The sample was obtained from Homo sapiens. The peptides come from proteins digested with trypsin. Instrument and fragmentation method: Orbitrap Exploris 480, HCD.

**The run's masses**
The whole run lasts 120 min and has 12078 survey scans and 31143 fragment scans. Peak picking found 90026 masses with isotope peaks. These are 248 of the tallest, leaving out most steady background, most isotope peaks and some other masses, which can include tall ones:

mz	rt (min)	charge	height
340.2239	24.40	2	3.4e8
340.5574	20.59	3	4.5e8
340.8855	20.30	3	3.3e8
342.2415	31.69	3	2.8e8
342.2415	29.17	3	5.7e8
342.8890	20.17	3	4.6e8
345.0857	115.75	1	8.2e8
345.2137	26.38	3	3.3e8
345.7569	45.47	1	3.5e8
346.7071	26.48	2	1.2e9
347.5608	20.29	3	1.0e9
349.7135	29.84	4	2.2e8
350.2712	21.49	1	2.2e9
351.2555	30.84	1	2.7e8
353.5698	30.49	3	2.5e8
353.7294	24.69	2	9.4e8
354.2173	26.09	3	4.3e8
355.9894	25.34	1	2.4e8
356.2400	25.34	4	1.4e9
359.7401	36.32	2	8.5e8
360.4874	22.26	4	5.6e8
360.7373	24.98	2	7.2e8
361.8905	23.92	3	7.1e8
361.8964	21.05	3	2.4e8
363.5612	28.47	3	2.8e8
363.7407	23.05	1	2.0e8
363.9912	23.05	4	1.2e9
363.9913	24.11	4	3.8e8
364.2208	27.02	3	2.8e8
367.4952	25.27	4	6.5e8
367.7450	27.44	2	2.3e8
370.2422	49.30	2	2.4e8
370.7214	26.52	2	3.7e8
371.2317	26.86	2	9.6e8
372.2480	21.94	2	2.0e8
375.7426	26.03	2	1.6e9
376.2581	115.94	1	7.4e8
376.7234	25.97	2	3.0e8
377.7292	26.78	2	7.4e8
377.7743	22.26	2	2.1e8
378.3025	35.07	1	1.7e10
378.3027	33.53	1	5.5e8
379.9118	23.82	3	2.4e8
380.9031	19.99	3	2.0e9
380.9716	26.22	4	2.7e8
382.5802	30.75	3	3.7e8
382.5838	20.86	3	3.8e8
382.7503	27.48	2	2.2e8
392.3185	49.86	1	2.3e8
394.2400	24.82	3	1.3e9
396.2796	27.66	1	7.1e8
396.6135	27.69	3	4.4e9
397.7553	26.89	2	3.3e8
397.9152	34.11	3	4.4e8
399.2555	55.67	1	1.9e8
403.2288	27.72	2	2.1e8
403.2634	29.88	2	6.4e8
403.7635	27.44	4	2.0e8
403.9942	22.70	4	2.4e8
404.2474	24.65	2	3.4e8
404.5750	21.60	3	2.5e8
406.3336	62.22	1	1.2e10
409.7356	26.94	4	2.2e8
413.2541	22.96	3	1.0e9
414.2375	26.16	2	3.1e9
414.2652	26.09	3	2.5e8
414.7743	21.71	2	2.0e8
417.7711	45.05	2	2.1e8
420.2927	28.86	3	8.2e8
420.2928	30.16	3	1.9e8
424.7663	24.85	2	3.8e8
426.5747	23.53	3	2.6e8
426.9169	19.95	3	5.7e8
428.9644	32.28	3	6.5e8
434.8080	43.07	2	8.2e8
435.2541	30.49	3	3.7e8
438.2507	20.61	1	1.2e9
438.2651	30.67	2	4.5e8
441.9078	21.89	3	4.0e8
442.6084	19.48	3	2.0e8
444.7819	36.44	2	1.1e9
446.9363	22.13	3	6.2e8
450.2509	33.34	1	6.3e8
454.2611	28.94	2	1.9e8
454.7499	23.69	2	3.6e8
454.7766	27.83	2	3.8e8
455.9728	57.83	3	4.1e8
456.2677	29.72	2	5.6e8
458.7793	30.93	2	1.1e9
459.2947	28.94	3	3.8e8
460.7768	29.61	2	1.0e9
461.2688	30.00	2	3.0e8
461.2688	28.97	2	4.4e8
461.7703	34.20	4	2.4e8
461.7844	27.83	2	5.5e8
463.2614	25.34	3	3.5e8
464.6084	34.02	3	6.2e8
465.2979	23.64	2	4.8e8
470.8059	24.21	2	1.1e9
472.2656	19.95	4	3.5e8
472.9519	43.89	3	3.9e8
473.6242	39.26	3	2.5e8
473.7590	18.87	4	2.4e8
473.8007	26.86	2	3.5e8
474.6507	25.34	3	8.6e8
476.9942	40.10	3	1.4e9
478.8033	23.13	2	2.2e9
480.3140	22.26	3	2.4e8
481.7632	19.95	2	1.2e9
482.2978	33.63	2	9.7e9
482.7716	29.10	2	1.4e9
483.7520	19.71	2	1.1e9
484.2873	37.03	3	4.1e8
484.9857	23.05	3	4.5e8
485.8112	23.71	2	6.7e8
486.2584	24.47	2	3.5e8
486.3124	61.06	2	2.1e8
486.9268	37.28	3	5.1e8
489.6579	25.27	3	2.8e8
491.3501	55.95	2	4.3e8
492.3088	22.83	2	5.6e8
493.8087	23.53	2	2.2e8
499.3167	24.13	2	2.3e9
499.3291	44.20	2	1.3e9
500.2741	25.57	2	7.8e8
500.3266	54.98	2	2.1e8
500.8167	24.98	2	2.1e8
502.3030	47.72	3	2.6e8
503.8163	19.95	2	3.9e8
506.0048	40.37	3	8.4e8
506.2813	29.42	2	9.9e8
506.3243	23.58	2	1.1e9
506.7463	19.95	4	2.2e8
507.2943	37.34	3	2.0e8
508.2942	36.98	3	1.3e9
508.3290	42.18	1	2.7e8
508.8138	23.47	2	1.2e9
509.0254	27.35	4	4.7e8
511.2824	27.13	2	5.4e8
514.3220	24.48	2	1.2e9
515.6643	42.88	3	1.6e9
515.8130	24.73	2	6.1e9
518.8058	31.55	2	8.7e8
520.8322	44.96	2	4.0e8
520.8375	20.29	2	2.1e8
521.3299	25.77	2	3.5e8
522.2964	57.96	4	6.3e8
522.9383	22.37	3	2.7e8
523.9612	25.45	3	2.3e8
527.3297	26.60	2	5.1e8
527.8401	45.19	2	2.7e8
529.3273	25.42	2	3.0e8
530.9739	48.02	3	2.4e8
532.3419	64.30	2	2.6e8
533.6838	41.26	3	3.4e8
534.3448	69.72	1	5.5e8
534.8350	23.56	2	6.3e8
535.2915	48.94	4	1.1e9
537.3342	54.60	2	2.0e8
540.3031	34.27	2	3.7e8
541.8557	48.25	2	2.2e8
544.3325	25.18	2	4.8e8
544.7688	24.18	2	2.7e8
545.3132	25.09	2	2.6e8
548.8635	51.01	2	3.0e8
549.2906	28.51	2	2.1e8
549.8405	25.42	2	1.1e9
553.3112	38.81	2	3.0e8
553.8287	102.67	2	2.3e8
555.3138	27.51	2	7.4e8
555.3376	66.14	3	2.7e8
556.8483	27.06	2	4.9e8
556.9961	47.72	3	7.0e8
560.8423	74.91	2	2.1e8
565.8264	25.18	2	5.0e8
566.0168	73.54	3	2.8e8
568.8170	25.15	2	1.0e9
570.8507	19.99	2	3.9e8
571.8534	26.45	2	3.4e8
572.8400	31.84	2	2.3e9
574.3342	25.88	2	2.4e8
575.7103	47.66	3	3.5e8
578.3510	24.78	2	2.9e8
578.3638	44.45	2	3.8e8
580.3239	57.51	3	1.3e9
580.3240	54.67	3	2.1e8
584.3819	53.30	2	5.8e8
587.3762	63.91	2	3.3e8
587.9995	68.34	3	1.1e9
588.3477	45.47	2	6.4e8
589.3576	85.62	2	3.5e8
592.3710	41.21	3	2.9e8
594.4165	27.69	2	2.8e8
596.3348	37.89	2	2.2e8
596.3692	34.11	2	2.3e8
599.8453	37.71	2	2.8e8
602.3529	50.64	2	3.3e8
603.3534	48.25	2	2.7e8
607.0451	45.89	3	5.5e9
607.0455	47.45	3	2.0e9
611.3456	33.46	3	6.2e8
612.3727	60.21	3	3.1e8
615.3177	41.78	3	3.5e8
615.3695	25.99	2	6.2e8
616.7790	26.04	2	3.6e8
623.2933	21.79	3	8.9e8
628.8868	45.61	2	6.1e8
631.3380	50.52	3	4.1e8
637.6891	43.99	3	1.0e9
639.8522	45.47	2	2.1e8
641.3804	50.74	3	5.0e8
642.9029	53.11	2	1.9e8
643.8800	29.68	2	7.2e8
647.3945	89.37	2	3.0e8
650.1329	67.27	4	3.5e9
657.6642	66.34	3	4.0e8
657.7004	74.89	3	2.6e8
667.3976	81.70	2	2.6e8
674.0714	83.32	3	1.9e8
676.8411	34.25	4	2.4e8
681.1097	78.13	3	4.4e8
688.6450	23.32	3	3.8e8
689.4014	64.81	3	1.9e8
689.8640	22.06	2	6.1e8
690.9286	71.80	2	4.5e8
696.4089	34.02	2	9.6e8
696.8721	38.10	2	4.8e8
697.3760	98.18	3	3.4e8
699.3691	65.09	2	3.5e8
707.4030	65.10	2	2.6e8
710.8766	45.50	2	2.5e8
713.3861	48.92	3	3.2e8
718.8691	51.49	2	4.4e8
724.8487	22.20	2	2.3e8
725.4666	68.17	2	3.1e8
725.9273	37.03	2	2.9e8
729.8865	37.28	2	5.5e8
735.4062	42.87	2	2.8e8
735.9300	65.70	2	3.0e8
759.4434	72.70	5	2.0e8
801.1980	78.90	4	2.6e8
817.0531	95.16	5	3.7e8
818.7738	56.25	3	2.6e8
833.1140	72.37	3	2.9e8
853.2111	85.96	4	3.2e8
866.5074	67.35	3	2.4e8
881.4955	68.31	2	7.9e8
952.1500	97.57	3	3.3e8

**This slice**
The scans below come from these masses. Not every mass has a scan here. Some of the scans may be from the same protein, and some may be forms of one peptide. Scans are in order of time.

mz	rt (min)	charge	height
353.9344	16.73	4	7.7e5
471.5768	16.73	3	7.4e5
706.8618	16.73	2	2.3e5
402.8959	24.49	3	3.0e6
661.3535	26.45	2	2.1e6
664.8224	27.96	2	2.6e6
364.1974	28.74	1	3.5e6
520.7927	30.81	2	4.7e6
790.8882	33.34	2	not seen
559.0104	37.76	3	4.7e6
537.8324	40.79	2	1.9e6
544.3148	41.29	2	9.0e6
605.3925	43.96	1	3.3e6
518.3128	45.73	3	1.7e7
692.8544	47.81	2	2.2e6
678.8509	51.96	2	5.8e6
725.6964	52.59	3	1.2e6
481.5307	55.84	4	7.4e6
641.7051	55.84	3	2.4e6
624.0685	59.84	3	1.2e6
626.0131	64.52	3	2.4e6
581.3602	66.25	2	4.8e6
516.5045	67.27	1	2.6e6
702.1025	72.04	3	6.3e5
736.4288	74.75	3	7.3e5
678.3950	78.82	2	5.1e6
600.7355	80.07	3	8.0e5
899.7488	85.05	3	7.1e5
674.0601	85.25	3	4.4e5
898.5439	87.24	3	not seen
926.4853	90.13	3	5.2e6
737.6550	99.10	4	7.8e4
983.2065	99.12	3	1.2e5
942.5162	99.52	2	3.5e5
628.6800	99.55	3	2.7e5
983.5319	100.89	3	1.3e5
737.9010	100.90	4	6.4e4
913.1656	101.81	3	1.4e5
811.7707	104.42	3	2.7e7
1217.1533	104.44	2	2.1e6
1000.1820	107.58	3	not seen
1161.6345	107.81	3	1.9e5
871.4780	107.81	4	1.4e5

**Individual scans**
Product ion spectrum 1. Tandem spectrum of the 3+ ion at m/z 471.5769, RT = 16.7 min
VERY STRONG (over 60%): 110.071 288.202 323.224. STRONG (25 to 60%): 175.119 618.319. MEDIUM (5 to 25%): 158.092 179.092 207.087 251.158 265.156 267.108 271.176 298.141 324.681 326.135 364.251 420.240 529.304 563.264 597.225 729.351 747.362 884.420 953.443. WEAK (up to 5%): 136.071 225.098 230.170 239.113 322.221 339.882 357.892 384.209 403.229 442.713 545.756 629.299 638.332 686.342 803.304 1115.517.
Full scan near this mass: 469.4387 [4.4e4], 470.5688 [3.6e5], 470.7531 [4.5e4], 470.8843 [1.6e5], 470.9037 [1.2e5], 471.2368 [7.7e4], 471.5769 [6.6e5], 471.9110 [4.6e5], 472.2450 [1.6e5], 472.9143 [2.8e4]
Peptide candidates:
* [TMTpro]-HSHESQDLR - 99%
From: Histidine-rich glycoprotein (HRG, P04196)
Fragment assignments: 175.119 [y1 +R]; 288.202 [y2 +L]; 403.229 [y3 +D]; 618.319 [y5 +SQ]; 747.362 [y6 +E]; 884.420 [y7 +H]; 442.713 [y7++]; 529.304 [b2 +[TMTpro]-HS]; 265.156 [b2++]; 563.264 [b7++]; 158.092 [y1-NH3]; 271.176 [y2-NH3]; 729.351 [y6-H2O]; 953.443 [y8-H2O]; 324.681 [b3-H2O++]; 207.087 [internal-SH-H2O]; 225.098 [internal-SH]; 239.113 [internal-HE-CO]; 267.108 [internal-HE]; 110.071 [imm(H)]

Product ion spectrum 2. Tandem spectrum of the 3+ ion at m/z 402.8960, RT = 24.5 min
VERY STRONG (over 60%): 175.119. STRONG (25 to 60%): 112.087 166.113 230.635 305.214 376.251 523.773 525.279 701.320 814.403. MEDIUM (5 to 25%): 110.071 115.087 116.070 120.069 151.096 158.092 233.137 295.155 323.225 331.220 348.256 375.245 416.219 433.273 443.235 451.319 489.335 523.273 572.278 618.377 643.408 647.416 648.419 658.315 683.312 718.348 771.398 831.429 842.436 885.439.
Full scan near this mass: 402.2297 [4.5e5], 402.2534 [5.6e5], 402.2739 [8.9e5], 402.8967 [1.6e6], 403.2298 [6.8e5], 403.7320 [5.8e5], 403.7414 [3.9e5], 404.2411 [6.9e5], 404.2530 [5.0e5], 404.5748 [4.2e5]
Peptide candidates:
* [TMTpro]-ALEEERR - 99%
From: Pleckstrin homology-like domain family B member 1 (PHLDB1, Q86UU1) (or a close relative)
Fragment assignments: 175.119 [y1 +R]; 331.220 [y2 +R]; 166.113 [y2++]; 230.635 [y3++ +E]; 295.155 [y4++ +E]; 718.348 [y5 +E]; 831.429 [y6 +L]; 416.219 [y6++]; 376.251 [b1 +[TMTpro]-A]; 489.335 [b2 +L]; 618.377 [b3 +E]; 158.092 [y1-NH3]; 443.235 [y3-NH3]; 572.278 [y4-NH3]; 701.320 [y5-NH3]; 814.403 [y6-NH3]; 348.256 [a1]; 112.087 [imm(R-NH3)]; 305.214 [intact tag]

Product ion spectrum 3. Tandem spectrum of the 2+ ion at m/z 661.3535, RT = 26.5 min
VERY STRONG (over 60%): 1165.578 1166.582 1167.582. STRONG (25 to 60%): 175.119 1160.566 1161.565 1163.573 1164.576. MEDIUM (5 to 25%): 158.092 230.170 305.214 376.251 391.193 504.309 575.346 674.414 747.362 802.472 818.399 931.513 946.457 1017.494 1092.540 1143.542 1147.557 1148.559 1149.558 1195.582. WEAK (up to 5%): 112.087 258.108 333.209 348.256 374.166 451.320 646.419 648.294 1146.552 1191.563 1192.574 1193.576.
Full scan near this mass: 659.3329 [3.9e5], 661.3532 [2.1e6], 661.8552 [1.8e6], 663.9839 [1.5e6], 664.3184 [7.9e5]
Peptide candidates:
* [TMTpro]-AQAVQESER - 99%
From: Pleckstrin homology-like domain family B member 1 (PHLDB1, Q86UU1)
Fragment assignments: 175.119 [y1 +R]; 391.193 [y3 +SE]; 648.294 [y5 +QE]; 747.362 [y6 +V]; 818.399 [y7 +A]; 946.457 [y8 +Q]; 376.251 [b1 +[TMTpro]-A]; 504.309 [b2 +Q]; 575.346 [b3 +A]; 674.414 [b4 +V]; 802.472 [b5 +Q]; 931.513 [b6 +E]; 158.092 [y1-NH3]; 374.166 [y3-NH3]; 348.256 [a1]; 646.419 [a4]; 112.087 [imm(R-NH3)]; 305.214 [intact tag]

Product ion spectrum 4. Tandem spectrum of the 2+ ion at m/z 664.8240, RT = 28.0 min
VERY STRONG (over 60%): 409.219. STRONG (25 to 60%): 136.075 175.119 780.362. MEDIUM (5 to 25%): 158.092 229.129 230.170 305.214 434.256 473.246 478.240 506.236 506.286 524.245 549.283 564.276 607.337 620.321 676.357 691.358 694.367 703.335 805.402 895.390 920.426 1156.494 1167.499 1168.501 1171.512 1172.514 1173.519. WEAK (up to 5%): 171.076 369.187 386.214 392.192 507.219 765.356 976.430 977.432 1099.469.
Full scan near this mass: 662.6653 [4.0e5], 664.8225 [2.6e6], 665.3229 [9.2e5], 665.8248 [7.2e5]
Peptide candidates:
* [TMTpro]-EDAANN[Deamidated]YAR - 99%
From: Tubulin alpha-1B chain (TUBA1B, P68363) (or a close relative)
Fragment assignments: 175.119 [y1 +R]; 409.219 [y3 +YA]; 524.245 [y4 +N[Deamidated]]; 780.362 [y7 +AAN]; 895.390 [y8 +D]; 434.256 [b1 +[TMTpro]-E]; 549.283 [b2 +D]; 620.321 [b3 +A]; 691.358 [b4 +A]; 805.402 [b5 +N]; 920.426 [b6 +N[Deamidated]]; 158.092 [y1-NH3]; 229.129 [y2-NH3]; 392.192 [y3-NH3]; 506.236 [y4-H2O]; 507.219 [y4-NH3]; 136.075 [imm(Y)]; 305.214 [intact tag]

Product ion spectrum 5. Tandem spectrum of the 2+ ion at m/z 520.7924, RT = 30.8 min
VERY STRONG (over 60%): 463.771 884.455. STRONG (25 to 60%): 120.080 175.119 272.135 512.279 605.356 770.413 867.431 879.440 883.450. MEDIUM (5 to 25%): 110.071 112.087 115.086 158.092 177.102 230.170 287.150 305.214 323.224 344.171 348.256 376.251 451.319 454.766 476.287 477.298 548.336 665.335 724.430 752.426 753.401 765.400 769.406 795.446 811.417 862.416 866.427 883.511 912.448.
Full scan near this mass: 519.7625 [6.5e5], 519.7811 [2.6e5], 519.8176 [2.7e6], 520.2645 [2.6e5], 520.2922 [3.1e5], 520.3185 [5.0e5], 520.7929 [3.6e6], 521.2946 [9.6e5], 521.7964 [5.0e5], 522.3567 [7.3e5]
Peptide candidates:
* [TMTpro]-ATAGFRN - 99%
From: Angiogenin (ANG, P03950)
Fragment assignments: 665.335 [y6]; 376.251 [b1 +[TMTpro]-A]; 477.298 [b2 +T]; 548.336 [b3 +A]; 605.356 [b4 +G]; 752.426 [b5 +F]; 454.766 [b6++ +R]; 272.135 [y2-NH3]; 348.256 [a1]; 724.430 [a5]; 512.279 [precursor-NH3++]; 112.087 [imm(R-NH3)]; 120.080 [imm(F)]; 305.214 [intact tag]

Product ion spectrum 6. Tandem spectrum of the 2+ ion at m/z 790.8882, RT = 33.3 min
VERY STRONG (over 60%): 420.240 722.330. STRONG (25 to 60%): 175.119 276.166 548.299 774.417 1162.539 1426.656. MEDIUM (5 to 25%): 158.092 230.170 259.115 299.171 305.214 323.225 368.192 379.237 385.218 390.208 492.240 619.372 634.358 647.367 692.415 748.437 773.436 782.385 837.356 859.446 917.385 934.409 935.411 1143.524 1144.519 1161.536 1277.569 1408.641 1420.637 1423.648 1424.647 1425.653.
Peptide candidates: unknown

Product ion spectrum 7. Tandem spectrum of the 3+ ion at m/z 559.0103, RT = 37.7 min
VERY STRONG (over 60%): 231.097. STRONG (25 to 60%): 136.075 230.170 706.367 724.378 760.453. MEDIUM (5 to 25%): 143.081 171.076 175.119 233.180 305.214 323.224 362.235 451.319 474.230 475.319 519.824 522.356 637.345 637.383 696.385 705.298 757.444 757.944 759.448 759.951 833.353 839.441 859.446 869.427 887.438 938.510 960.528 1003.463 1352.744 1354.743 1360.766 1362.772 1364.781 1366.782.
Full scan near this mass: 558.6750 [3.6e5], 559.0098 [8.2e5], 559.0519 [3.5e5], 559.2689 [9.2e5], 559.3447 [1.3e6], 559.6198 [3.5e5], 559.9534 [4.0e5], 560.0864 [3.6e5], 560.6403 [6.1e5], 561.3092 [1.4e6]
Peptide candidates:
* [TMTpro]-K[TMTpro]VSN[Deamidated]DAK[TMTpro] - 90%
From: Protein disulfide-isomerase A4 (PDIA4, P13667)
Fragment assignments: 451.319 [y1 +K[TMTpro]]; 522.356 [y2 +A]; 637.383 [y3 +D]; 839.441 [y5 +SN[Deamidated]]; 938.510 [y6 +V]; 519.824 [b4++]; 305.214 [intact tag]

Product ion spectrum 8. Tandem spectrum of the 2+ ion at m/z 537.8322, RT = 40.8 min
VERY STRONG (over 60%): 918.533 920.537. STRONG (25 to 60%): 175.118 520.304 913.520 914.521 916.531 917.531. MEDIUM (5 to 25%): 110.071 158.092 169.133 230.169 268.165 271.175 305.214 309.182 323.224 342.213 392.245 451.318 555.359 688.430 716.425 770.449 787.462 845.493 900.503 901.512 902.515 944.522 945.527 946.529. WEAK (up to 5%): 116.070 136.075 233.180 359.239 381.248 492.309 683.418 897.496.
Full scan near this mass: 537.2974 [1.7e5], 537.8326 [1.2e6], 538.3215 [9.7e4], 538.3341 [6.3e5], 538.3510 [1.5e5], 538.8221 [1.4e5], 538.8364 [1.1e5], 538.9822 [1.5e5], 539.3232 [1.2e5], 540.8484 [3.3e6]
Peptide candidates:
* [TMTpro]-SQPVALR - 70%
From: Isoform 2 of Methionine-R-sulfoxide reductase B3 (MSRB3, Q8IXL7-2), if the peptide is right
Fragment assignments: 175.118 [y1 +R]; 359.239 [y3 +AL]; 555.359 [y5 +PV]; 683.418 [y6 +Q]; 342.213 [y6++]; 392.245 [b1 +[TMTpro]-S]; 520.304 [b2 +Q]; 716.425 [b4 +PV]; 787.462 [b5 +A]; 158.092 [y1-NH3]; 271.175 [y2-NH3]; 492.309 [a2]; 688.430 [a4]; 268.165 [internal-PVA]; 381.248 [internal-PVAL]; 305.214 [intact tag]

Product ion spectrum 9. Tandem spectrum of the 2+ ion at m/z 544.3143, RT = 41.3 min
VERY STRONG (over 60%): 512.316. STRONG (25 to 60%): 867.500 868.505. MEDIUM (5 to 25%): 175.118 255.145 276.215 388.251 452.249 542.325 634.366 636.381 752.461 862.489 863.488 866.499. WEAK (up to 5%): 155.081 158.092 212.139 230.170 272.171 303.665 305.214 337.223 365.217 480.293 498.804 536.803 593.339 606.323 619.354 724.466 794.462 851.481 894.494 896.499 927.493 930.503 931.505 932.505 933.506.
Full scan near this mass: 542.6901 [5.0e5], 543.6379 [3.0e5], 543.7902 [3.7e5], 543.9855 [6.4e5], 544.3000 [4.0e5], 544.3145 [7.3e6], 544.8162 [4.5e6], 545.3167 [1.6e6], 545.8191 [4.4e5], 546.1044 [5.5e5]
Peptide candidates:
* [TMTpro]-M[Oxidation]PGPLPR - 90%
From: Fibromodulin (FMOD, Q06828)
Fragment assignments: 175.118 [y1 +R]; 272.171 [y2 +P]; 636.381 [y6]; 452.249 [b1 +[TMTpro]-M[Oxidation]]; 606.323 [b3 +PG]; 158.092 [y1-NH3]; 255.145 [y2-NH3]; 619.354 [y6-NH3]; 542.325 [b3-CH4SO]; 752.461 [b5-CH4SO]; 512.316 [precursor-CH4SO++]; 305.214 [intact tag]

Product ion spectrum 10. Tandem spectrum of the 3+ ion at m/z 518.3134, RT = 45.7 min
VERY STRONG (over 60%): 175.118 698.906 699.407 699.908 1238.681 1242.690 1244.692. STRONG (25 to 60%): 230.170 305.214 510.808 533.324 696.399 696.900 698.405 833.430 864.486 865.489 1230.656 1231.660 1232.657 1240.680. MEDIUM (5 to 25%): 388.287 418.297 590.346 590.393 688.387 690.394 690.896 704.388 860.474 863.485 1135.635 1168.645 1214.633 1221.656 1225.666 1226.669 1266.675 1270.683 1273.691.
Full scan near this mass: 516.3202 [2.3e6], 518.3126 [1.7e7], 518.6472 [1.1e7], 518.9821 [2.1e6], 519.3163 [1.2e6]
Peptide candidates:
* [TMTpro]-LDGNEIK[TMTpro]R - 99%
From: Fibromodulin (FMOD, Q06828)
Fragment assignments: 175.118 [y1 +R]; 510.808 [y6++]; 1135.635 [y7 +D]; 418.297 [b1 +[TMTpro]-L]; 533.324 [b2 +D]; 590.346 [b3 +G]; 704.388 [b4 +N]; 833.430 [b5 +E]; 590.393 [y2-NH3]; 305.214 [intact tag]

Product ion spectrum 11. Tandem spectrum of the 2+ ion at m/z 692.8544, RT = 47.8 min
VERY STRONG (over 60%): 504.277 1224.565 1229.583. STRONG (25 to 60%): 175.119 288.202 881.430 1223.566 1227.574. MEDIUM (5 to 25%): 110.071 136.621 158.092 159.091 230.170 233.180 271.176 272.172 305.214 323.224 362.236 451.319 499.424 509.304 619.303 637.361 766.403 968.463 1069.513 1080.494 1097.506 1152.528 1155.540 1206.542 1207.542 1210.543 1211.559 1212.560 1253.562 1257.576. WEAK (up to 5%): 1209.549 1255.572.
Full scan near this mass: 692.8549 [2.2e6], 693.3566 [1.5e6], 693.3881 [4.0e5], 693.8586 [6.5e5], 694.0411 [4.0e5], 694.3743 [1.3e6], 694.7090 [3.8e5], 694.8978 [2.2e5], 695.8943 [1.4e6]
Peptide candidates:
* [TMTpro]-GFQEDSEIR - 99%
From: Endoplasmic reticulum transmembrane helix translocase (ATP13A1, Q9HD20)
Fragment assignments: 175.119 [y1 +R]; 288.202 [y2 +I]; 504.277 [y4 +SE]; 619.303 [y5 +D]; 362.236 [b1 +[TMTpro]-G]; 509.304 [b2 +F]; 637.361 [b3 +Q]; 766.403 [b4 +E]; 881.430 [b5 +D]; 968.463 [b6 +S]; 1097.506 [b7 +E]; 158.092 [y1-NH3]; 271.176 [y2-NH3]; 1069.513 [a7]; 305.214 [intact tag]

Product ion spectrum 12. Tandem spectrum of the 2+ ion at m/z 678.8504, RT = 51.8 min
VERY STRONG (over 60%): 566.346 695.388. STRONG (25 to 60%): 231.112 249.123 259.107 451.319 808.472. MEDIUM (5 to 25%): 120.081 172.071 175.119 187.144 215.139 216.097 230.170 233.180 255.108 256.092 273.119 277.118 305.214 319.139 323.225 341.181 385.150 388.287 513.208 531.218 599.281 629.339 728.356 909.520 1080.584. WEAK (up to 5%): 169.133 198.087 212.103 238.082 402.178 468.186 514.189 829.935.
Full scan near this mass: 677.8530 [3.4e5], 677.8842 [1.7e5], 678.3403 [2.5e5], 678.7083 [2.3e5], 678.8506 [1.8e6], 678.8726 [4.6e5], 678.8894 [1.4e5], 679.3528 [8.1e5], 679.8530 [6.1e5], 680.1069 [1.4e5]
Peptide candidates:
* EFGNTLEDK[TMTpro] - 99%
From: Apolipoprotein C-I (APOC1, P02654)
Fragment assignments: 451.319 [y1 +K[TMTpro]]; 566.346 [y2 +D]; 695.388 [y3 +E]; 808.472 [y4 +L]; 909.520 [y5 +T]; 1080.584 [y7 +GN]; 277.118 [b2 +EF]; 259.107 [b2-H2O]; 531.218 [b5-H2O]; 249.123 [a2]; 172.071 [internal-GN]; 187.144 [internal-TL-CO]; 198.087 [internal-NT-H2O]; 215.139 [internal-TL]; 216.097 [internal-NT]; 255.108 [internal-GNT-H2O]; 273.119 [internal-GNT]; 319.139 [internal-FGN]; 120.081 [imm(F)]; 305.214 [intact tag]

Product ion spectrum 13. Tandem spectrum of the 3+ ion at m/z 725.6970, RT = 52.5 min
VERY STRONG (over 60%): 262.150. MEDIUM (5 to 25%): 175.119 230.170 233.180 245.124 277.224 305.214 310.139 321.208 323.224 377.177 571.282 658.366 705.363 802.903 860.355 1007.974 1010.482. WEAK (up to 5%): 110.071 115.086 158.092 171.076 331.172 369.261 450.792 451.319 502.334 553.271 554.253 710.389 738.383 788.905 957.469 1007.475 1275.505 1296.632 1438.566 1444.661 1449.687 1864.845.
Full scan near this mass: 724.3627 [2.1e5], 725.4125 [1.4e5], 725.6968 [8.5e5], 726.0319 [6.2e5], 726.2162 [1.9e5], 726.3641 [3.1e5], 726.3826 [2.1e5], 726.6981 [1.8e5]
Peptide candidates:
* [TMTpro]-K[TMTpro]YWNDC[Carbamidomethyl]EPPDSR - 99%
From: Histidine-rich glycoprotein (HRG, P04196)
Fragment assignments: 175.119 [y1 +R]; 262.150 [y2 +S]; 377.177 [y3 +D]; 571.282 [y5 +PP]; 860.355 [y7 +C[Carbamidomethyl]E]; 1275.505 [y10 +WND]; 1438.566 [y11 +Y]; 369.261 [b1++ +[TMTpro]-K[TMTpro]]; 450.792 [b2++ +Y]; 658.366 [b5++ +WND]; 738.383 [b6++ +C[Carbamidomethyl]]; 802.903 [b7++ +E]; 957.469 [b10++ +PPD]; 158.092 [y1-NH3]; 245.124 [y2-NH3]; 553.271 [y5-H2O]; 554.253 [y5-NH3]; 310.139 [internal-PPD]; 305.214 [intact tag]

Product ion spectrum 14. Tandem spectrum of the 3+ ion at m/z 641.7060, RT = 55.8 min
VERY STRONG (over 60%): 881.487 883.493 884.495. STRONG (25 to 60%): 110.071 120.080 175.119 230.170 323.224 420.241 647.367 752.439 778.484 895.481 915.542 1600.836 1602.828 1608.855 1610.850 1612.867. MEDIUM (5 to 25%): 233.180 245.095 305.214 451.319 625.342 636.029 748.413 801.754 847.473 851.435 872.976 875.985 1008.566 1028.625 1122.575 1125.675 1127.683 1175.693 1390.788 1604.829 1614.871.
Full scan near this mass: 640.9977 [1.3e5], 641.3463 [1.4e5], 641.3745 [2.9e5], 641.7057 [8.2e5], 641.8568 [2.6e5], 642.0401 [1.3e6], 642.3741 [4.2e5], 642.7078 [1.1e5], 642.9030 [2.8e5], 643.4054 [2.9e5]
Peptide candidates:
* [TMTpro]-DINTFIHGNK[TMTpro]R - 99%
From: Angiogenin (ANG, P03950)
Fragment assignments: 175.119 [y1 +R]; 778.484 [y4 +GNK[TMTpro]]; 915.542 [y5 +H]; 1028.625 [y6 +I]; 1175.693 [y7 +F]; 1390.788 [y9 +NT]; 752.439 [y10++ +I]; 420.241 [b1 +[TMTpro]-D]; 647.367 [b3 +IN]; 748.413 [b4 +T]; 895.481 [b5 +F]; 1008.566 [b6 +I]; 636.029 [precursor-NH3+++]; 110.071 [imm(H)]; 120.080 [imm(F)]; 305.214 [intact tag]

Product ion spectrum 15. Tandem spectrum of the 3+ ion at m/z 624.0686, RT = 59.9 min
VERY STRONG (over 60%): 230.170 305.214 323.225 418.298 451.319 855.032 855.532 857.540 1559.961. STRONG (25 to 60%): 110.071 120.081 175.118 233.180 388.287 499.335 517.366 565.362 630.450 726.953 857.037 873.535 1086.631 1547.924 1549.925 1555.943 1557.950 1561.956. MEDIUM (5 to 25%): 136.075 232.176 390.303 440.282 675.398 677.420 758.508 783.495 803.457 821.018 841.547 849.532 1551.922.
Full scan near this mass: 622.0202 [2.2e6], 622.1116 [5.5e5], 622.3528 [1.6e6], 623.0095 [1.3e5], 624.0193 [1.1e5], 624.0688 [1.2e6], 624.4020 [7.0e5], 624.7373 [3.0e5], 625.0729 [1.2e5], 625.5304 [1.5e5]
Peptide candidates:
* [TMTpro]-LVIQDK[TMTpro]NK[TMTpro] - 99%
From: Large ribosomal subunit protein uL18 (RPL5, P46777)
Fragment assignments: 451.319 [y1 +K[TMTpro]]; 565.362 [y2 +N]; 499.335 [y3++ +K[TMTpro]]; 677.420 [y6++ +IQD]; 726.953 [y7++ +V]; 418.298 [b1 +[TMTpro]-L]; 517.366 [b2 +V]; 630.450 [b3 +I]; 758.508 [b4 +Q]; 873.535 [b5 +D]; 855.532 [b5-H2O]; 390.303 [a1]; 305.214 [intact tag]

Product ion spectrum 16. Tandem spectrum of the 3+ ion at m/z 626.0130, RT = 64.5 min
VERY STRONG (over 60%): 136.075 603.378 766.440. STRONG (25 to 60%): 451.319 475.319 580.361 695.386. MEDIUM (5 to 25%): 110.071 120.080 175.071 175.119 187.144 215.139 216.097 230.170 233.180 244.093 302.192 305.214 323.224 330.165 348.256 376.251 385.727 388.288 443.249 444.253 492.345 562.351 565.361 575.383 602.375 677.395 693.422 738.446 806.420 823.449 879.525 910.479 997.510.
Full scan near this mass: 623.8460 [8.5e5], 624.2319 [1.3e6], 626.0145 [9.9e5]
Peptide candidates:
* [TMTpro]-AVQYLSSQDEK[TMTpro] - 99%
From: Plakophilin-1 (PKP1, Q13835)
Fragment assignments: 451.319 [y1 +K[TMTpro]]; 580.361 [y2 +E]; 695.386 [y3 +D]; 823.449 [y4 +Q]; 910.479 [y5 +S]; 997.510 [y6 +S]; 376.251 [b1 +[TMTpro]-A]; 475.319 [b2 +V]; 603.378 [b3 +Q]; 766.440 [b4 +Y]; 879.525 [b5 +L]; 562.351 [y2-H2O]; 806.420 [y4-NH3]; 348.256 [a1]; 575.383 [a3]; 738.446 [a4]; 175.071 [internal-SS]; 216.097 [internal-SQ]; 244.093 [internal-QD]; 136.075 [imm(Y)]; 305.214 [intact tag]

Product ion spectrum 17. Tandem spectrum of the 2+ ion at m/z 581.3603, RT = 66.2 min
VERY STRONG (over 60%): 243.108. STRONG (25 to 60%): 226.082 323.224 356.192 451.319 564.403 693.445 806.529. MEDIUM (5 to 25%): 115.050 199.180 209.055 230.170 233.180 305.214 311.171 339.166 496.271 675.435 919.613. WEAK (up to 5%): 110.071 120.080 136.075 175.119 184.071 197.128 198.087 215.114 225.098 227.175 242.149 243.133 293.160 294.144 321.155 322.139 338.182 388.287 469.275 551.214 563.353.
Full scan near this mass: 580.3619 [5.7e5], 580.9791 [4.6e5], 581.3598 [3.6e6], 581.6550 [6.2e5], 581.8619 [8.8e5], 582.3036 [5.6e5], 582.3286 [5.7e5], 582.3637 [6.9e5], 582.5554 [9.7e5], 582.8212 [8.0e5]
Peptide candidates:
* NQLIELK[TMTpro] - 99%
From: Procollagen C-endopeptidase enhancer 2 (PCOLCE2, Q9UKZ9)
Fragment assignments: 451.319 [y1 +K[TMTpro]]; 564.403 [y2 +L]; 693.445 [y3 +E]; 806.529 [y4 +I]; 919.613 [y5 +L]; 243.108 [b2 +NQ]; 356.192 [b3 +L]; 469.275 [b4 +I]; 675.435 [y3-H2O]; 225.098 [b2-H2O]; 226.082 [b2-NH3]; 338.182 [b3-H2O]; 339.166 [b3-NH3]; 215.114 [a2]; 199.180 [internal-LI-CO]; 227.175 [internal-LI]; 242.149 [internal-QL]; 243.133 [internal-IE]; 305.214 [intact tag]

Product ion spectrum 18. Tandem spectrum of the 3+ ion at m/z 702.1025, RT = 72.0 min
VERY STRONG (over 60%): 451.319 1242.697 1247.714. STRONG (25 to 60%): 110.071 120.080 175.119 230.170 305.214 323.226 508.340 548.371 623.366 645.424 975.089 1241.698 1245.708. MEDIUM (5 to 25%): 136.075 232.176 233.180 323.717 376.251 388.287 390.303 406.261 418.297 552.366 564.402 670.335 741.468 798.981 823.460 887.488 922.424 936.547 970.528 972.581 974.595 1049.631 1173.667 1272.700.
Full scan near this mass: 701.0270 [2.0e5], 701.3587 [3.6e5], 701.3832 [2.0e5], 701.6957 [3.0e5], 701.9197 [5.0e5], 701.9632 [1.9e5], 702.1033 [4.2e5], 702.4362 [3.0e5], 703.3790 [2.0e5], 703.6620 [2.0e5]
Peptide candidates:
* [TMTpro]-IGQGYLIK[TMTpro]DGK[TMTpro] - 99%
From: Large ribosomal subunit protein uL3 (RPL3, P39023)
Fragment assignments: 451.319 [y1 +K[TMTpro]]; 508.340 [y2 +G]; 623.366 [y3 +D]; 418.297 [b1 +[TMTpro]-I]; 823.460 [b5]; 936.547 [b6 +L]; 1049.631 [b7 +I]; 741.468 [b8++ +K[TMTpro]]; 798.981 [b9++ +D]; 390.303 [a1]; 136.075 [imm(Y)]; 305.214 [intact tag]

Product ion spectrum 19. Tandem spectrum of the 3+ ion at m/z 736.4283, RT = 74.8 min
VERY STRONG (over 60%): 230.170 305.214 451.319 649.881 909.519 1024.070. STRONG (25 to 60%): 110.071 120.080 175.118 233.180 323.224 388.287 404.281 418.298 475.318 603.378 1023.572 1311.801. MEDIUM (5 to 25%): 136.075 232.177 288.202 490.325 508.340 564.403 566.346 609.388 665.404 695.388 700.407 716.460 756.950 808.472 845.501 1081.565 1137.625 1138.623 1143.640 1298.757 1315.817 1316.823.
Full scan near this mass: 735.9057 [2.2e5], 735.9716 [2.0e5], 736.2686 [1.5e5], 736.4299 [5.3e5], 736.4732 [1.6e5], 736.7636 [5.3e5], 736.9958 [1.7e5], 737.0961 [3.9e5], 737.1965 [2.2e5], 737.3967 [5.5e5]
Relative to scan 12, this peptide measures about 850.58 Da heavier. The peaks in common include that scan's y1, y2, y3, y4 and y5.
Peptide candidates:
* [TMTpro]-LK[TMTpro]EFGN[Deamidated]TLEDK[TMTpro] - 99%
From: Apolipoprotein C-I (APOC1, P02654)
Fragment assignments: 451.319 [y1 +K[TMTpro]]; 566.346 [y2 +D]; 695.388 [y3 +E]; 808.472 [y4 +L]; 909.519 [y5 +T]; 1081.565 [y7 +GN[Deamidated]]; 418.298 [b1 +[TMTpro]-L]; 490.325 [b3++ +K[TMTpro]E]; 1298.757 [b6 +FGN[Deamidated]]; 649.881 [b6++]; 700.407 [b7++ +T]; 756.950 [b8++ +L]; 120.080 [imm(F)]; 305.214 [intact tag]

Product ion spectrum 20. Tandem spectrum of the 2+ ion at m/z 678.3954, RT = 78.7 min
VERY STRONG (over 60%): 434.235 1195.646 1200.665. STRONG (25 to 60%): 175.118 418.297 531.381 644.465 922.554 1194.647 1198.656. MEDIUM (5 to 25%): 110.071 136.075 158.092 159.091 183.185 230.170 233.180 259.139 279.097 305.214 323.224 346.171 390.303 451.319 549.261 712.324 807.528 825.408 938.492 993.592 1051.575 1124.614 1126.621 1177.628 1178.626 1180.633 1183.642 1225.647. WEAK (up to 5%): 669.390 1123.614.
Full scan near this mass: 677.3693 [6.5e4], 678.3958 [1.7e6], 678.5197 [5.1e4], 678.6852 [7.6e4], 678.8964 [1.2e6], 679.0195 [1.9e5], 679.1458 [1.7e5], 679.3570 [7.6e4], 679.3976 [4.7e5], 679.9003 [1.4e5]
Peptide candidates: none found

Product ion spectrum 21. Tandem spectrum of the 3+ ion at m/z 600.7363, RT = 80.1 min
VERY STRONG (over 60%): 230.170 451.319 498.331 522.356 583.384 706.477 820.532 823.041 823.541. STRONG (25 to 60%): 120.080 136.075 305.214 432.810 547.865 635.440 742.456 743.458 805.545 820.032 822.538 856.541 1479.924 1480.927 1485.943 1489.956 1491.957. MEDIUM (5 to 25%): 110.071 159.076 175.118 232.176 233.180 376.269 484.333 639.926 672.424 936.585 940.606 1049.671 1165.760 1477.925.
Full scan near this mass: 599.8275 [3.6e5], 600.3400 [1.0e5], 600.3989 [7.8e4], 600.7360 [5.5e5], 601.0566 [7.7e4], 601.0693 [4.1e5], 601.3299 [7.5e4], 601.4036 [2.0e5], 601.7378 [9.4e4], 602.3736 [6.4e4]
Peptide candidates:
* [TMTpro]-LK[TMTpro]AMLLAK[TMTpro] - 50%
From: Advillin (AVIL, O75366), if the peptide is right
Fragment assignments: 451.319 [y1 +K[TMTpro]]; 522.356 [y2 +A]; 635.440 [y3 +L]; 1165.760 [b5]; 583.384 [b5++]; 639.926 [b6++ +L]; 305.214 [intact tag]

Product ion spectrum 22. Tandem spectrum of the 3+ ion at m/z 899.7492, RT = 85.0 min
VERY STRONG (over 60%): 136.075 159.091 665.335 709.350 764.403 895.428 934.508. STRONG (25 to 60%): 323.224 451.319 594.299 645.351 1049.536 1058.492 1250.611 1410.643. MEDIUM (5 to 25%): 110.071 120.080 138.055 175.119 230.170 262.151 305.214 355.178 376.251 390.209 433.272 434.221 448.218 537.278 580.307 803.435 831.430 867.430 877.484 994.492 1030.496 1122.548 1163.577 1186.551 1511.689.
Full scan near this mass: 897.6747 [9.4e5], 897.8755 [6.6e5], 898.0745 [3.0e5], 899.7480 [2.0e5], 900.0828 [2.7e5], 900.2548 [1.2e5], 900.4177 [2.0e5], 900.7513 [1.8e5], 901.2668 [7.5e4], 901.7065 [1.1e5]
Peptide candidates:
* [TMTpro]-AGM[Oxidation]EWYQTC[Carbamidomethyl]SNN[Deamidated]GLVAGFQSR - 99%
From: Dermatopontin (DPT, Q07507)
Fragment assignments: 175.119 [y1 +R]; 262.151 [y2 +S]; 390.209 [y3 +Q]; 537.278 [y4 +F]; 594.299 [y5 +G]; 665.335 [y6 +A]; 764.403 [y7 +V]; 877.484 [y8 +L]; 934.508 [y9 +G]; 1049.536 [y10 +N[Deamidated]]; 1163.577 [y11 +N]; 1250.611 [y12 +S]; 1410.643 [y13 +C[Carbamidomethyl]]; 1511.689 [y14 +T]; 376.251 [b1 +[TMTpro]-A]; 433.272 [b2 +G]; 580.307 [b3 +M[Oxidation]]; 709.350 [b4 +E]; 895.428 [b5 +W]; 1058.492 [b6 +Y]; 1186.551 [b7 +Q]; 645.351 [b4-CH4SO]; 831.430 [b5-CH4SO]; 994.492 [b6-CH4SO]; 1122.548 [b7-CH4SO]; 867.430 [a5]; 1030.496 [a6]; 120.080 [imm(F)]; 136.075 [imm(Y)]; 159.091 [imm(W)]; 305.214 [intact tag]

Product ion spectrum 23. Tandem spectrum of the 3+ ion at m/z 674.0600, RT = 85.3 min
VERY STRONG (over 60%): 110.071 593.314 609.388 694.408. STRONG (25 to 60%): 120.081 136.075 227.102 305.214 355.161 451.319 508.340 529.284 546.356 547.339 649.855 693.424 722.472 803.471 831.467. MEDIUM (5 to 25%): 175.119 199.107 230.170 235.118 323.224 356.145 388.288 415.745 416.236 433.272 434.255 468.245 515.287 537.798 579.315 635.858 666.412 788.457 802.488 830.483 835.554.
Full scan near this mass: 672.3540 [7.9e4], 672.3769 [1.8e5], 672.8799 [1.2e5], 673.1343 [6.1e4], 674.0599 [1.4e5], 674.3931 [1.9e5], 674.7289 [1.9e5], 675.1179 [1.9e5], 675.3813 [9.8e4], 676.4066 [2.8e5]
Peptide candidates:
* [TMTpro]-Q[Deamidated]LFHPEQLITGK[TMTpro] - 75%
* [TMTpro]-Q[Deamidated]IFHPEQLITGK[TMTpro] - 20%
Mass alone cannot separate the I and L versions.
From: Tubulin alpha-1B chain (TUBA1B, P68363) (or a close relative)
Fragment assignments for the first candidate: 451.319 [y1 +K[TMTpro]]; 508.340 [y2 +G]; 609.388 [y3 +T]; 722.472 [y4 +I]; 835.554 [y5 +L]; 434.255 [b1 +[TMTpro]-Q[Deamidated]]; 547.339 [b2 +L]; 694.408 [b3 +F]; 831.467 [b4 +H]; 416.236 [b4++]; 529.284 [b6++ +PE]; 593.314 [b7++ +Q]; 649.855 [b8++ +L]; 666.412 [a3]; 803.471 [a4]; 199.107 [internal-PE-CO]; 227.102 [internal-PE]; 235.118 [internal-HP]; 355.161 [internal-PEQ]; 468.245 [internal-PEQL]; 110.071 [imm(H)]; 120.081 [imm(F)]; 305.214 [intact tag]

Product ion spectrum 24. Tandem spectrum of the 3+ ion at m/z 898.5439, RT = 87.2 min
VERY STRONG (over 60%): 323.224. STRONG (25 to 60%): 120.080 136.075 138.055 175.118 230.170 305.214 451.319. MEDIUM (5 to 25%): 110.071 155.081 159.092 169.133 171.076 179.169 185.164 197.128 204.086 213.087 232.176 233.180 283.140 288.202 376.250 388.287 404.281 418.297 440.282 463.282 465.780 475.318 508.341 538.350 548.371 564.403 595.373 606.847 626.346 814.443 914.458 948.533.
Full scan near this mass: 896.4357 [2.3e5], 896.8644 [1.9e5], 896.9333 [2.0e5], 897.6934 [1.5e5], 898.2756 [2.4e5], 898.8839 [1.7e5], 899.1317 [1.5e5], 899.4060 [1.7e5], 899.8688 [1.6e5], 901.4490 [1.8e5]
Peptide candidates: unknown

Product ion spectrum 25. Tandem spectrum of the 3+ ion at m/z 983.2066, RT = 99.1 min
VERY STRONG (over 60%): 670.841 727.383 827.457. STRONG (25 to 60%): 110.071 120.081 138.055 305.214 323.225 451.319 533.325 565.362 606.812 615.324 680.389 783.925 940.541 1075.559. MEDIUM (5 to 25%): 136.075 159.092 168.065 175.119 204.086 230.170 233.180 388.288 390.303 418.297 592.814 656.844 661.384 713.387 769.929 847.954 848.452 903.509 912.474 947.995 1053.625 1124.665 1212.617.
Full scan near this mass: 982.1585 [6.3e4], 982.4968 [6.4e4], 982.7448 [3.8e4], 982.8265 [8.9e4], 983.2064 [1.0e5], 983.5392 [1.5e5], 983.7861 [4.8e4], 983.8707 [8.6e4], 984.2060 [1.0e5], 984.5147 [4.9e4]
Peptide candidates:
* [TMTpro]-IDQLEGDHQLIQEALIFDNK[TMTpro] - 99%
From: Alpha-actinin-1 (ACTN1, P12814)
Fragment assignments: 451.319 [y1 +K[TMTpro]]; 565.362 [y2 +N]; 680.389 [y3 +D]; 827.457 [y4 +F]; 940.541 [y5 +I]; 1053.625 [y6 +L]; 1124.665 [y7 +A]; 418.297 [b1 +[TMTpro]-I]; 533.325 [b2 +D]; 661.384 [b3 +Q]; 903.509 [b5 +LE]; 1075.559 [b7 +GD]; 1212.617 [b8 +H]; 606.812 [b8++]; 670.841 [b9++ +Q]; 727.383 [b10++ +L]; 783.925 [b11++ +I]; 847.954 [b12++ +Q]; 912.474 [b13++ +E]; 947.995 [b14++ +A]; 390.303 [a1]; 110.071 [imm(H)]; 120.081 [imm(F)]; 305.214 [intact tag]; 848.452 [b12++ isotope]

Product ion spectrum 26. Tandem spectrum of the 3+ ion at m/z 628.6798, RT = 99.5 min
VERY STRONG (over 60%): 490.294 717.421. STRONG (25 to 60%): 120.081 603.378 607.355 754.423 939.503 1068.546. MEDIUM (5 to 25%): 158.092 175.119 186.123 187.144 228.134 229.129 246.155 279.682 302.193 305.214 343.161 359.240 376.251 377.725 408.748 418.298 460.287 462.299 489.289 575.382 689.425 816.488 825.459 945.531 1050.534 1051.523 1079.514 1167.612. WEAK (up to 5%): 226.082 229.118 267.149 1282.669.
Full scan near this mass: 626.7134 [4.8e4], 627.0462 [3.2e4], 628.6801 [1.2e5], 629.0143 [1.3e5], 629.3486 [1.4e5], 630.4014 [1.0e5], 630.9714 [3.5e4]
Peptide candidates:
* [TMTpro]-ANINVENAFFTLAR - 99%
From: Ras-related protein Rab-8A (RAB8A, P61006)
Fragment assignments: 175.119 [y1 +R]; 246.155 [y2 +A]; 359.240 [y3 +L]; 460.287 [y4 +T]; 607.355 [y5 +F]; 754.423 [y6 +F]; 825.459 [y7 +A]; 939.503 [y8 +N]; 1068.546 [y9 +E]; 1167.612 [y10 +V]; 376.251 [b1 +[TMTpro]-A]; 490.294 [b2 +N]; 603.378 [b3 +I]; 717.421 [b4 +N]; 816.488 [b5 +V]; 945.531 [b6 +E]; 158.092 [y1-NH3]; 229.129 [y2-NH3]; 1050.534 [y9-H2O]; 1051.523 [y9-NH3]; 462.299 [a2]; 575.382 [a3]; 689.425 [a4]; 228.134 [internal-NI]; 229.118 [internal-VE]; 343.161 [internal-NVE]; 120.081 [imm(F)]; 305.214 [intact tag]

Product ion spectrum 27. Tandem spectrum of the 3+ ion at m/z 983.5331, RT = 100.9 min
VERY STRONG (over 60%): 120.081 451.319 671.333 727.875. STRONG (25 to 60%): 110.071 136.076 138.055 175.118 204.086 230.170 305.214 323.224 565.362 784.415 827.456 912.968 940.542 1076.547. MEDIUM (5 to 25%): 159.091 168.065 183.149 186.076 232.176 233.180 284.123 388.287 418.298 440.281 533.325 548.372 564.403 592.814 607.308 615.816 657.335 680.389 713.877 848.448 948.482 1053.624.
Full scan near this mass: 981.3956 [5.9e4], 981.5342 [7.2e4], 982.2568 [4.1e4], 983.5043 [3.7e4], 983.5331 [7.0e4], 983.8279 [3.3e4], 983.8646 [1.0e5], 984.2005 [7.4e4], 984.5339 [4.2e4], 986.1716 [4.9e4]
Relative to scan 25, the neutral mass is about 0.98 Da heavier. Shared peaks include scan 25's b1, b2, y1, y2, y3, y4, y5 and y6. Moved by the same mass, divided by the ion's charge: scan 25's b7 to 1076.547, b8++ to 607.308, b9++ to 671.333, b10++ to 727.875, b11++ to 784.415.
Peptide candidates:
* [TMTpro]-IDQ[Deamidated]LEGDHQLIQEALIFDNK[TMTpro] - 85%
From: Alpha-actinin-1 (ACTN1, P12814)
Fragment assignments: 451.319 [y1 +K[TMTpro]]; 565.362 [y2 +N]; 680.389 [y3 +D]; 827.456 [y4 +F]; 940.542 [y5 +I]; 1053.624 [y6 +L]; 418.298 [b1 +[TMTpro]-I]; 533.325 [b2 +D]; 1076.547 [b7]; 607.308 [b8++ +H]; 671.333 [b9++ +Q]; 727.875 [b10++ +L]; 784.415 [b11++ +I]; 848.448 [b12++ +Q]; 912.968 [b13++ +E]; 948.482 [b14++ +A]; 110.071 [imm(H)]; 120.081 [imm(F)]; 305.214 [intact tag]

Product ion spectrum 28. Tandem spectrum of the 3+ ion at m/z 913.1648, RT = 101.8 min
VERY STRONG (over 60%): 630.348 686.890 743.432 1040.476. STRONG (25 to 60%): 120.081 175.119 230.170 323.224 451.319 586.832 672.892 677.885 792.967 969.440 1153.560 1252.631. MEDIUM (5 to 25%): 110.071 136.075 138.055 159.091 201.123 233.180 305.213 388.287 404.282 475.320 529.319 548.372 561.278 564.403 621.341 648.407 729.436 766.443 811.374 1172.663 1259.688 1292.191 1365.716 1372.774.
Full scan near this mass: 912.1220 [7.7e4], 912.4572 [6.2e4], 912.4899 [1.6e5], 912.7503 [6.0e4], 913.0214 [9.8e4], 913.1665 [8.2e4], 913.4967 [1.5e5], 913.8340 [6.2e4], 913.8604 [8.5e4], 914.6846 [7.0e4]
Peptide candidates:
* [TMTpro]-RLSLAPDDSLLVLAGTSYAWER - 99%
From: 3-hydroxyanthranilate 3,4-dioxygenase (HAAO, P46952)
Fragment assignments: 175.119 [y1 +R]; 561.278 [y4 +AWE]; 811.374 [y6 +SY]; 969.440 [y8 +GT]; 1040.476 [y9 +A]; 1153.560 [y10 +L]; 1252.631 [y11 +V]; 1365.716 [y12 +L]; 529.319 [b7++]; 1172.663 [b8 +D]; 586.832 [b8++]; 1259.688 [b9 +S]; 630.348 [b9++]; 1372.774 [b10 +L]; 686.890 [b10++]; 743.432 [b11++ +L]; 792.967 [b12++ +V]; 621.341 [b9-H2O++]; 677.885 [b10-H2O++]; 201.123 [internal-LS]; 136.075 [imm(Y)]; 159.091 [imm(W)]; 305.213 [intact tag]

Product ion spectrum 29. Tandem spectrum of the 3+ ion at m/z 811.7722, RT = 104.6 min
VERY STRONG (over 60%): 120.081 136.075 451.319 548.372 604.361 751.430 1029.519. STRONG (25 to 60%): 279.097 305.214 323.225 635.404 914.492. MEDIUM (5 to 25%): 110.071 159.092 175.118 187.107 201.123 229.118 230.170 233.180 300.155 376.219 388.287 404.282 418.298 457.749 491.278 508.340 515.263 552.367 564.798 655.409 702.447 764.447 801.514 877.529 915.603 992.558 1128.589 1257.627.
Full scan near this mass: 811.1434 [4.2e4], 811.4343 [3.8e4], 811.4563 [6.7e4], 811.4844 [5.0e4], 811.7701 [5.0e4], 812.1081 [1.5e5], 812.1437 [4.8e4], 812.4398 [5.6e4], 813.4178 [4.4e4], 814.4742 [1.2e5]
Peptide candidates:
* [TMTpro]-ADLFYDVEALDLESPK[TMTpro] - 99%
From: Histidine-rich glycoprotein (HRG, P04196)
Fragment assignments: 451.319 [y1 +K[TMTpro]]; 548.372 [y2 +P]; 635.404 [y3 +S]; 764.447 [y4 +E]; 877.529 [y5 +L]; 992.558 [y6 +D]; 491.278 [b2 +[TMTpro]-AD]; 604.361 [b3 +L]; 751.430 [b4 +F]; 914.492 [b5 +Y]; 1029.519 [b6 +D]; 1128.589 [b7 +V]; 1257.627 [b8 +E]; 201.123 [internal-DL-CO]; 229.118 [internal-DL]; 279.097 [internal-YD]; 300.155 [internal-VEA]; 120.081 [imm(F)]; 136.075 [imm(Y)]; 305.214 [intact tag]

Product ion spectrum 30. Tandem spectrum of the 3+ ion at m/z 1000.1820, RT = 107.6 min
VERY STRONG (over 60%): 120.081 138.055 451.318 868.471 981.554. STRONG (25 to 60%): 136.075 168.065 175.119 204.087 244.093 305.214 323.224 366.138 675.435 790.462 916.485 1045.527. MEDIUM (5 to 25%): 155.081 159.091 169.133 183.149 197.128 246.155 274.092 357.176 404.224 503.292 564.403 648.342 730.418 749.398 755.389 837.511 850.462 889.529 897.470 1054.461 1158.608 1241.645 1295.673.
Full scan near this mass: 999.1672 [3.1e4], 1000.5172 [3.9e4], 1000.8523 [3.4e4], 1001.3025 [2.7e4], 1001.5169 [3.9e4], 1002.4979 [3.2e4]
Peptide candidates:
* [TMTpro]-TFDSLIQDALDGLM[Oxidation]LEGENIVSAAR - 99%
From: Exocyst complex component 7 (EXOC7, Q9UPT5)
Fragment assignments: 175.119 [y1 +R]; 246.155 [y2 +A]; 404.224 [y4 +SA]; 503.292 [y5 +V]; 730.418 [y7 +NI]; 916.485 [y9 +GE]; 1045.527 [y10 +E]; 1158.608 [y11 +L]; 755.389 [b4]; 868.471 [b5 +L]; 981.554 [b6 +I]; 1295.673 [b9 +QDA]; 1241.645 [y12-CH4SO]; 850.462 [b5-H2O]; 357.176 [internal-IQD]; 120.081 [imm(F)]; 305.214 [intact tag]

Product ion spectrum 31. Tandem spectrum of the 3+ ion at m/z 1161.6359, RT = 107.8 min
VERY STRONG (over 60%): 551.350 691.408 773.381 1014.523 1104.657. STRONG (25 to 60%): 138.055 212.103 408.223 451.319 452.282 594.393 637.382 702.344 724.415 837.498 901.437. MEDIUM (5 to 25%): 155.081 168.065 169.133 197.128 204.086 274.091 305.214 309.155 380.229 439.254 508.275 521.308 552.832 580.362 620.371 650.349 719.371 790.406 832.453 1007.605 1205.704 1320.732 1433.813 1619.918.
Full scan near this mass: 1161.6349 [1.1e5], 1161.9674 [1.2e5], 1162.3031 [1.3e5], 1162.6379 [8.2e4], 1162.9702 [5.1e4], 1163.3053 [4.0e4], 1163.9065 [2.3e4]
Peptide candidates:
* [TMTpro]-FVC[Trioxidation]AQLPNPVLESISVIDTPGILSGEK[TMTpro] - 90%
From: EH domain-containing protein 3 (EHD3, Q9NZN3)
Fragment assignments: 451.319 [y1 +K[TMTpro]]; 580.362 [y2 +E]; 637.382 [y3 +G]; 724.415 [y4 +S]; 837.498 [y5 +L]; 1007.605 [y7 +GI]; 1104.657 [y8 +P]; 552.832 [y8++]; 1205.704 [y9 +T]; 1320.732 [y10 +D]; 1433.813 [y11 +I]; 1619.918 [y13 +SV]; 452.282 [b1 +[TMTpro]-F]; 551.350 [b2 +V]; 702.344 [b3 +C[Trioxidation]]; 773.381 [b4 +A]; 901.437 [b5 +Q]; 1014.523 [b6 +L]; 155.081 [internal-PG]; 169.133 [internal-PV-CO]; 197.128 [internal-PV]; 212.103 [internal-PN]; 309.155 [internal-PNP]; 408.223 [internal-PNPV]; 439.254 [internal-PVLE]; 521.308 [internal-PNPVL]; 650.349 [internal-PNPVLE]; 305.214 [intact tag]

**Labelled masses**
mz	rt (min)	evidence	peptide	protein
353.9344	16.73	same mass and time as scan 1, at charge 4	[TMTpro]-HSHESQDLR	HRG
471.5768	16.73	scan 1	[TMTpro]-HSHESQDLR	HRG
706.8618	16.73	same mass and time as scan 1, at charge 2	[TMTpro]-HSHESQDLR	HRG
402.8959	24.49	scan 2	[TMTpro]-ALEEERR	PHLDB1 (or a close relative)
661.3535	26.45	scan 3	[TMTpro]-AQAVQESER	PHLDB1
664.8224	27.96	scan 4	[TMTpro]-EDAANN[Deamidated]YAR	TUBA1B (or a close relative)
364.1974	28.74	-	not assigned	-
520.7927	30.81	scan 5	[TMTpro]-ATAGFRN	ANG
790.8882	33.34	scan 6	not assigned	-
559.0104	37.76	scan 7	[TMTpro]-K[TMTpro]VSN[Deamidated]DAK[TMTpro]	PDIA4
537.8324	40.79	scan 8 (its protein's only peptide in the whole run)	[TMTpro]-SQPVALR (uncertain)	MSRB3, if the peptide is right (rests on one peptide)
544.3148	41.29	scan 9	[TMTpro]-M[Oxidation]PGPLPR	FMOD
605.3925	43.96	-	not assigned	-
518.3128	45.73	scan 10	[TMTpro]-LDGNEIK[TMTpro]R	FMOD
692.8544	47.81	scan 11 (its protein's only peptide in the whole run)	[TMTpro]-GFQEDSEIR	ATP13A1 (rests on one peptide)
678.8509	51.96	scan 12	EFGNTLEDK[TMTpro]	APOC1
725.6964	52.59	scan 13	[TMTpro]-K[TMTpro]YWNDC[Carbamidomethyl]EPPDSR	HRG
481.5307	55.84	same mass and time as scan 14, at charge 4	[TMTpro]-DINTFIHGNK[TMTpro]R	ANG
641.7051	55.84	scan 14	[TMTpro]-DINTFIHGNK[TMTpro]R	ANG
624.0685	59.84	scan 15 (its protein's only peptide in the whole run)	[TMTpro]-LVIQDK[TMTpro]NK[TMTpro]	RPL5 (rests on one peptide)
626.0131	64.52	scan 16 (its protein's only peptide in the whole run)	[TMTpro]-AVQYLSSQDEK[TMTpro]	PKP1 (rests on one peptide)
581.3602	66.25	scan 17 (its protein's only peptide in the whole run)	NQLIELK[TMTpro]	PCOLCE2 (rests on one peptide)
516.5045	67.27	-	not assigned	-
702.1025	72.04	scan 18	[TMTpro]-IGQGYLIK[TMTpro]DGK[TMTpro]	RPL3
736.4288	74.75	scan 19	[TMTpro]-LK[TMTpro]EFGN[Deamidated]TLEDK[TMTpro]	APOC1
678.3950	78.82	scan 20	not assigned	-
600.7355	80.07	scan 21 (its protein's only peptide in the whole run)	[TMTpro]-LK[TMTpro]AMLLAK[TMTpro] (only a guess)	AVIL, if the peptide is right (rests on one peptide)
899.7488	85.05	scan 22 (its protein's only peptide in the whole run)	[TMTpro]-AGM[Oxidation]EWYQTC[Carbamidomethyl]SNN[Deamidated]GLVAGFQSR	DPT (rests on one peptide)
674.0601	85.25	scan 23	[TMTpro]-Q[Deamidated]LFHPEQLITGK[TMTpro] (I or L uncertain)	TUBA1B (or a close relative)
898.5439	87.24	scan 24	not assigned	-
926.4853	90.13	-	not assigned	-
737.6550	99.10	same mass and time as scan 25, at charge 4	[TMTpro]-IDQLEGDHQLIQEALIFDNK[TMTpro]	ACTN1
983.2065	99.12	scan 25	[TMTpro]-IDQLEGDHQLIQEALIFDNK[TMTpro]	ACTN1
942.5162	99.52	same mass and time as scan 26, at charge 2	[TMTpro]-ANINVENAFFTLAR	RAB8A
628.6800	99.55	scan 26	[TMTpro]-ANINVENAFFTLAR	RAB8A
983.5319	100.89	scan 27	[TMTpro]-IDQ[Deamidated]LEGDHQLIQEALIFDNK[TMTpro]	ACTN1
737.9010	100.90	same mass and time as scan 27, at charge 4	[TMTpro]-IDQ[Deamidated]LEGDHQLIQEALIFDNK[TMTpro]	ACTN1
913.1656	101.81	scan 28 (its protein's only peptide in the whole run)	[TMTpro]-RLSLAPDDSLLVLAGTSYAWER	HAAO (rests on one peptide)
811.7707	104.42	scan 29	[TMTpro]-ADLFYDVEALDLESPK[TMTpro]	HRG
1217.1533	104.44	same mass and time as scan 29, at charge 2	[TMTpro]-ADLFYDVEALDLESPK[TMTpro]	HRG
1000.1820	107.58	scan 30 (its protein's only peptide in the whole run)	[TMTpro]-TFDSLIQDALDGLM[Oxidation]LEGENIVSAAR	EXOC7 (rests on one peptide)
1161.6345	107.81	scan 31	[TMTpro]-FVC[Trioxidation]AQLPNPVLESISVIDTPGILSGEK[TMTpro]	EHD3
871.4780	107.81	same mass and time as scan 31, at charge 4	[TMTpro]-FVC[Trioxidation]AQLPNPVLESISVIDTPGILSGEK[TMTpro]	EHD3

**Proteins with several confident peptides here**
- Scans 1, 13 and 29: 3 peptides of Histidine-rich glycoprotein (HRG, P04196). These scans cover residues 84-95, 112-120 and 220-235 of its 525 residues.
- Scans 2 and 3: 2 peptides of Pleckstrin homology-like domain family B member 1 (PHLDB1, Q86UU1). These scans cover residues 860-868 and 1179-1185 of its 1377 residues. 1 of the peptides could also come from a close relative.
- Scans 4 and 23: 2 peptides of Tubulin alpha-1B chain (TUBA1B, P68363). These scans cover residues 85-105 of its 451 residues. Each could also come from a close relative.
- Scans 5 and 14: 2 peptides of Angiogenin (ANG, P03950). These scans cover residues 65-75 and 120-126 of its 147 residues.
- Scans 9 and 10: 2 peptides of Fibromodulin (FMOD, Q06828). These scans cover residues 170-176 and 350-357 of its 376 residues.
- Scans 12 and 19: 2 peptides of Apolipoprotein C-I (APOC1, P02654). These scans cover residues 37-47 of its 83 residues.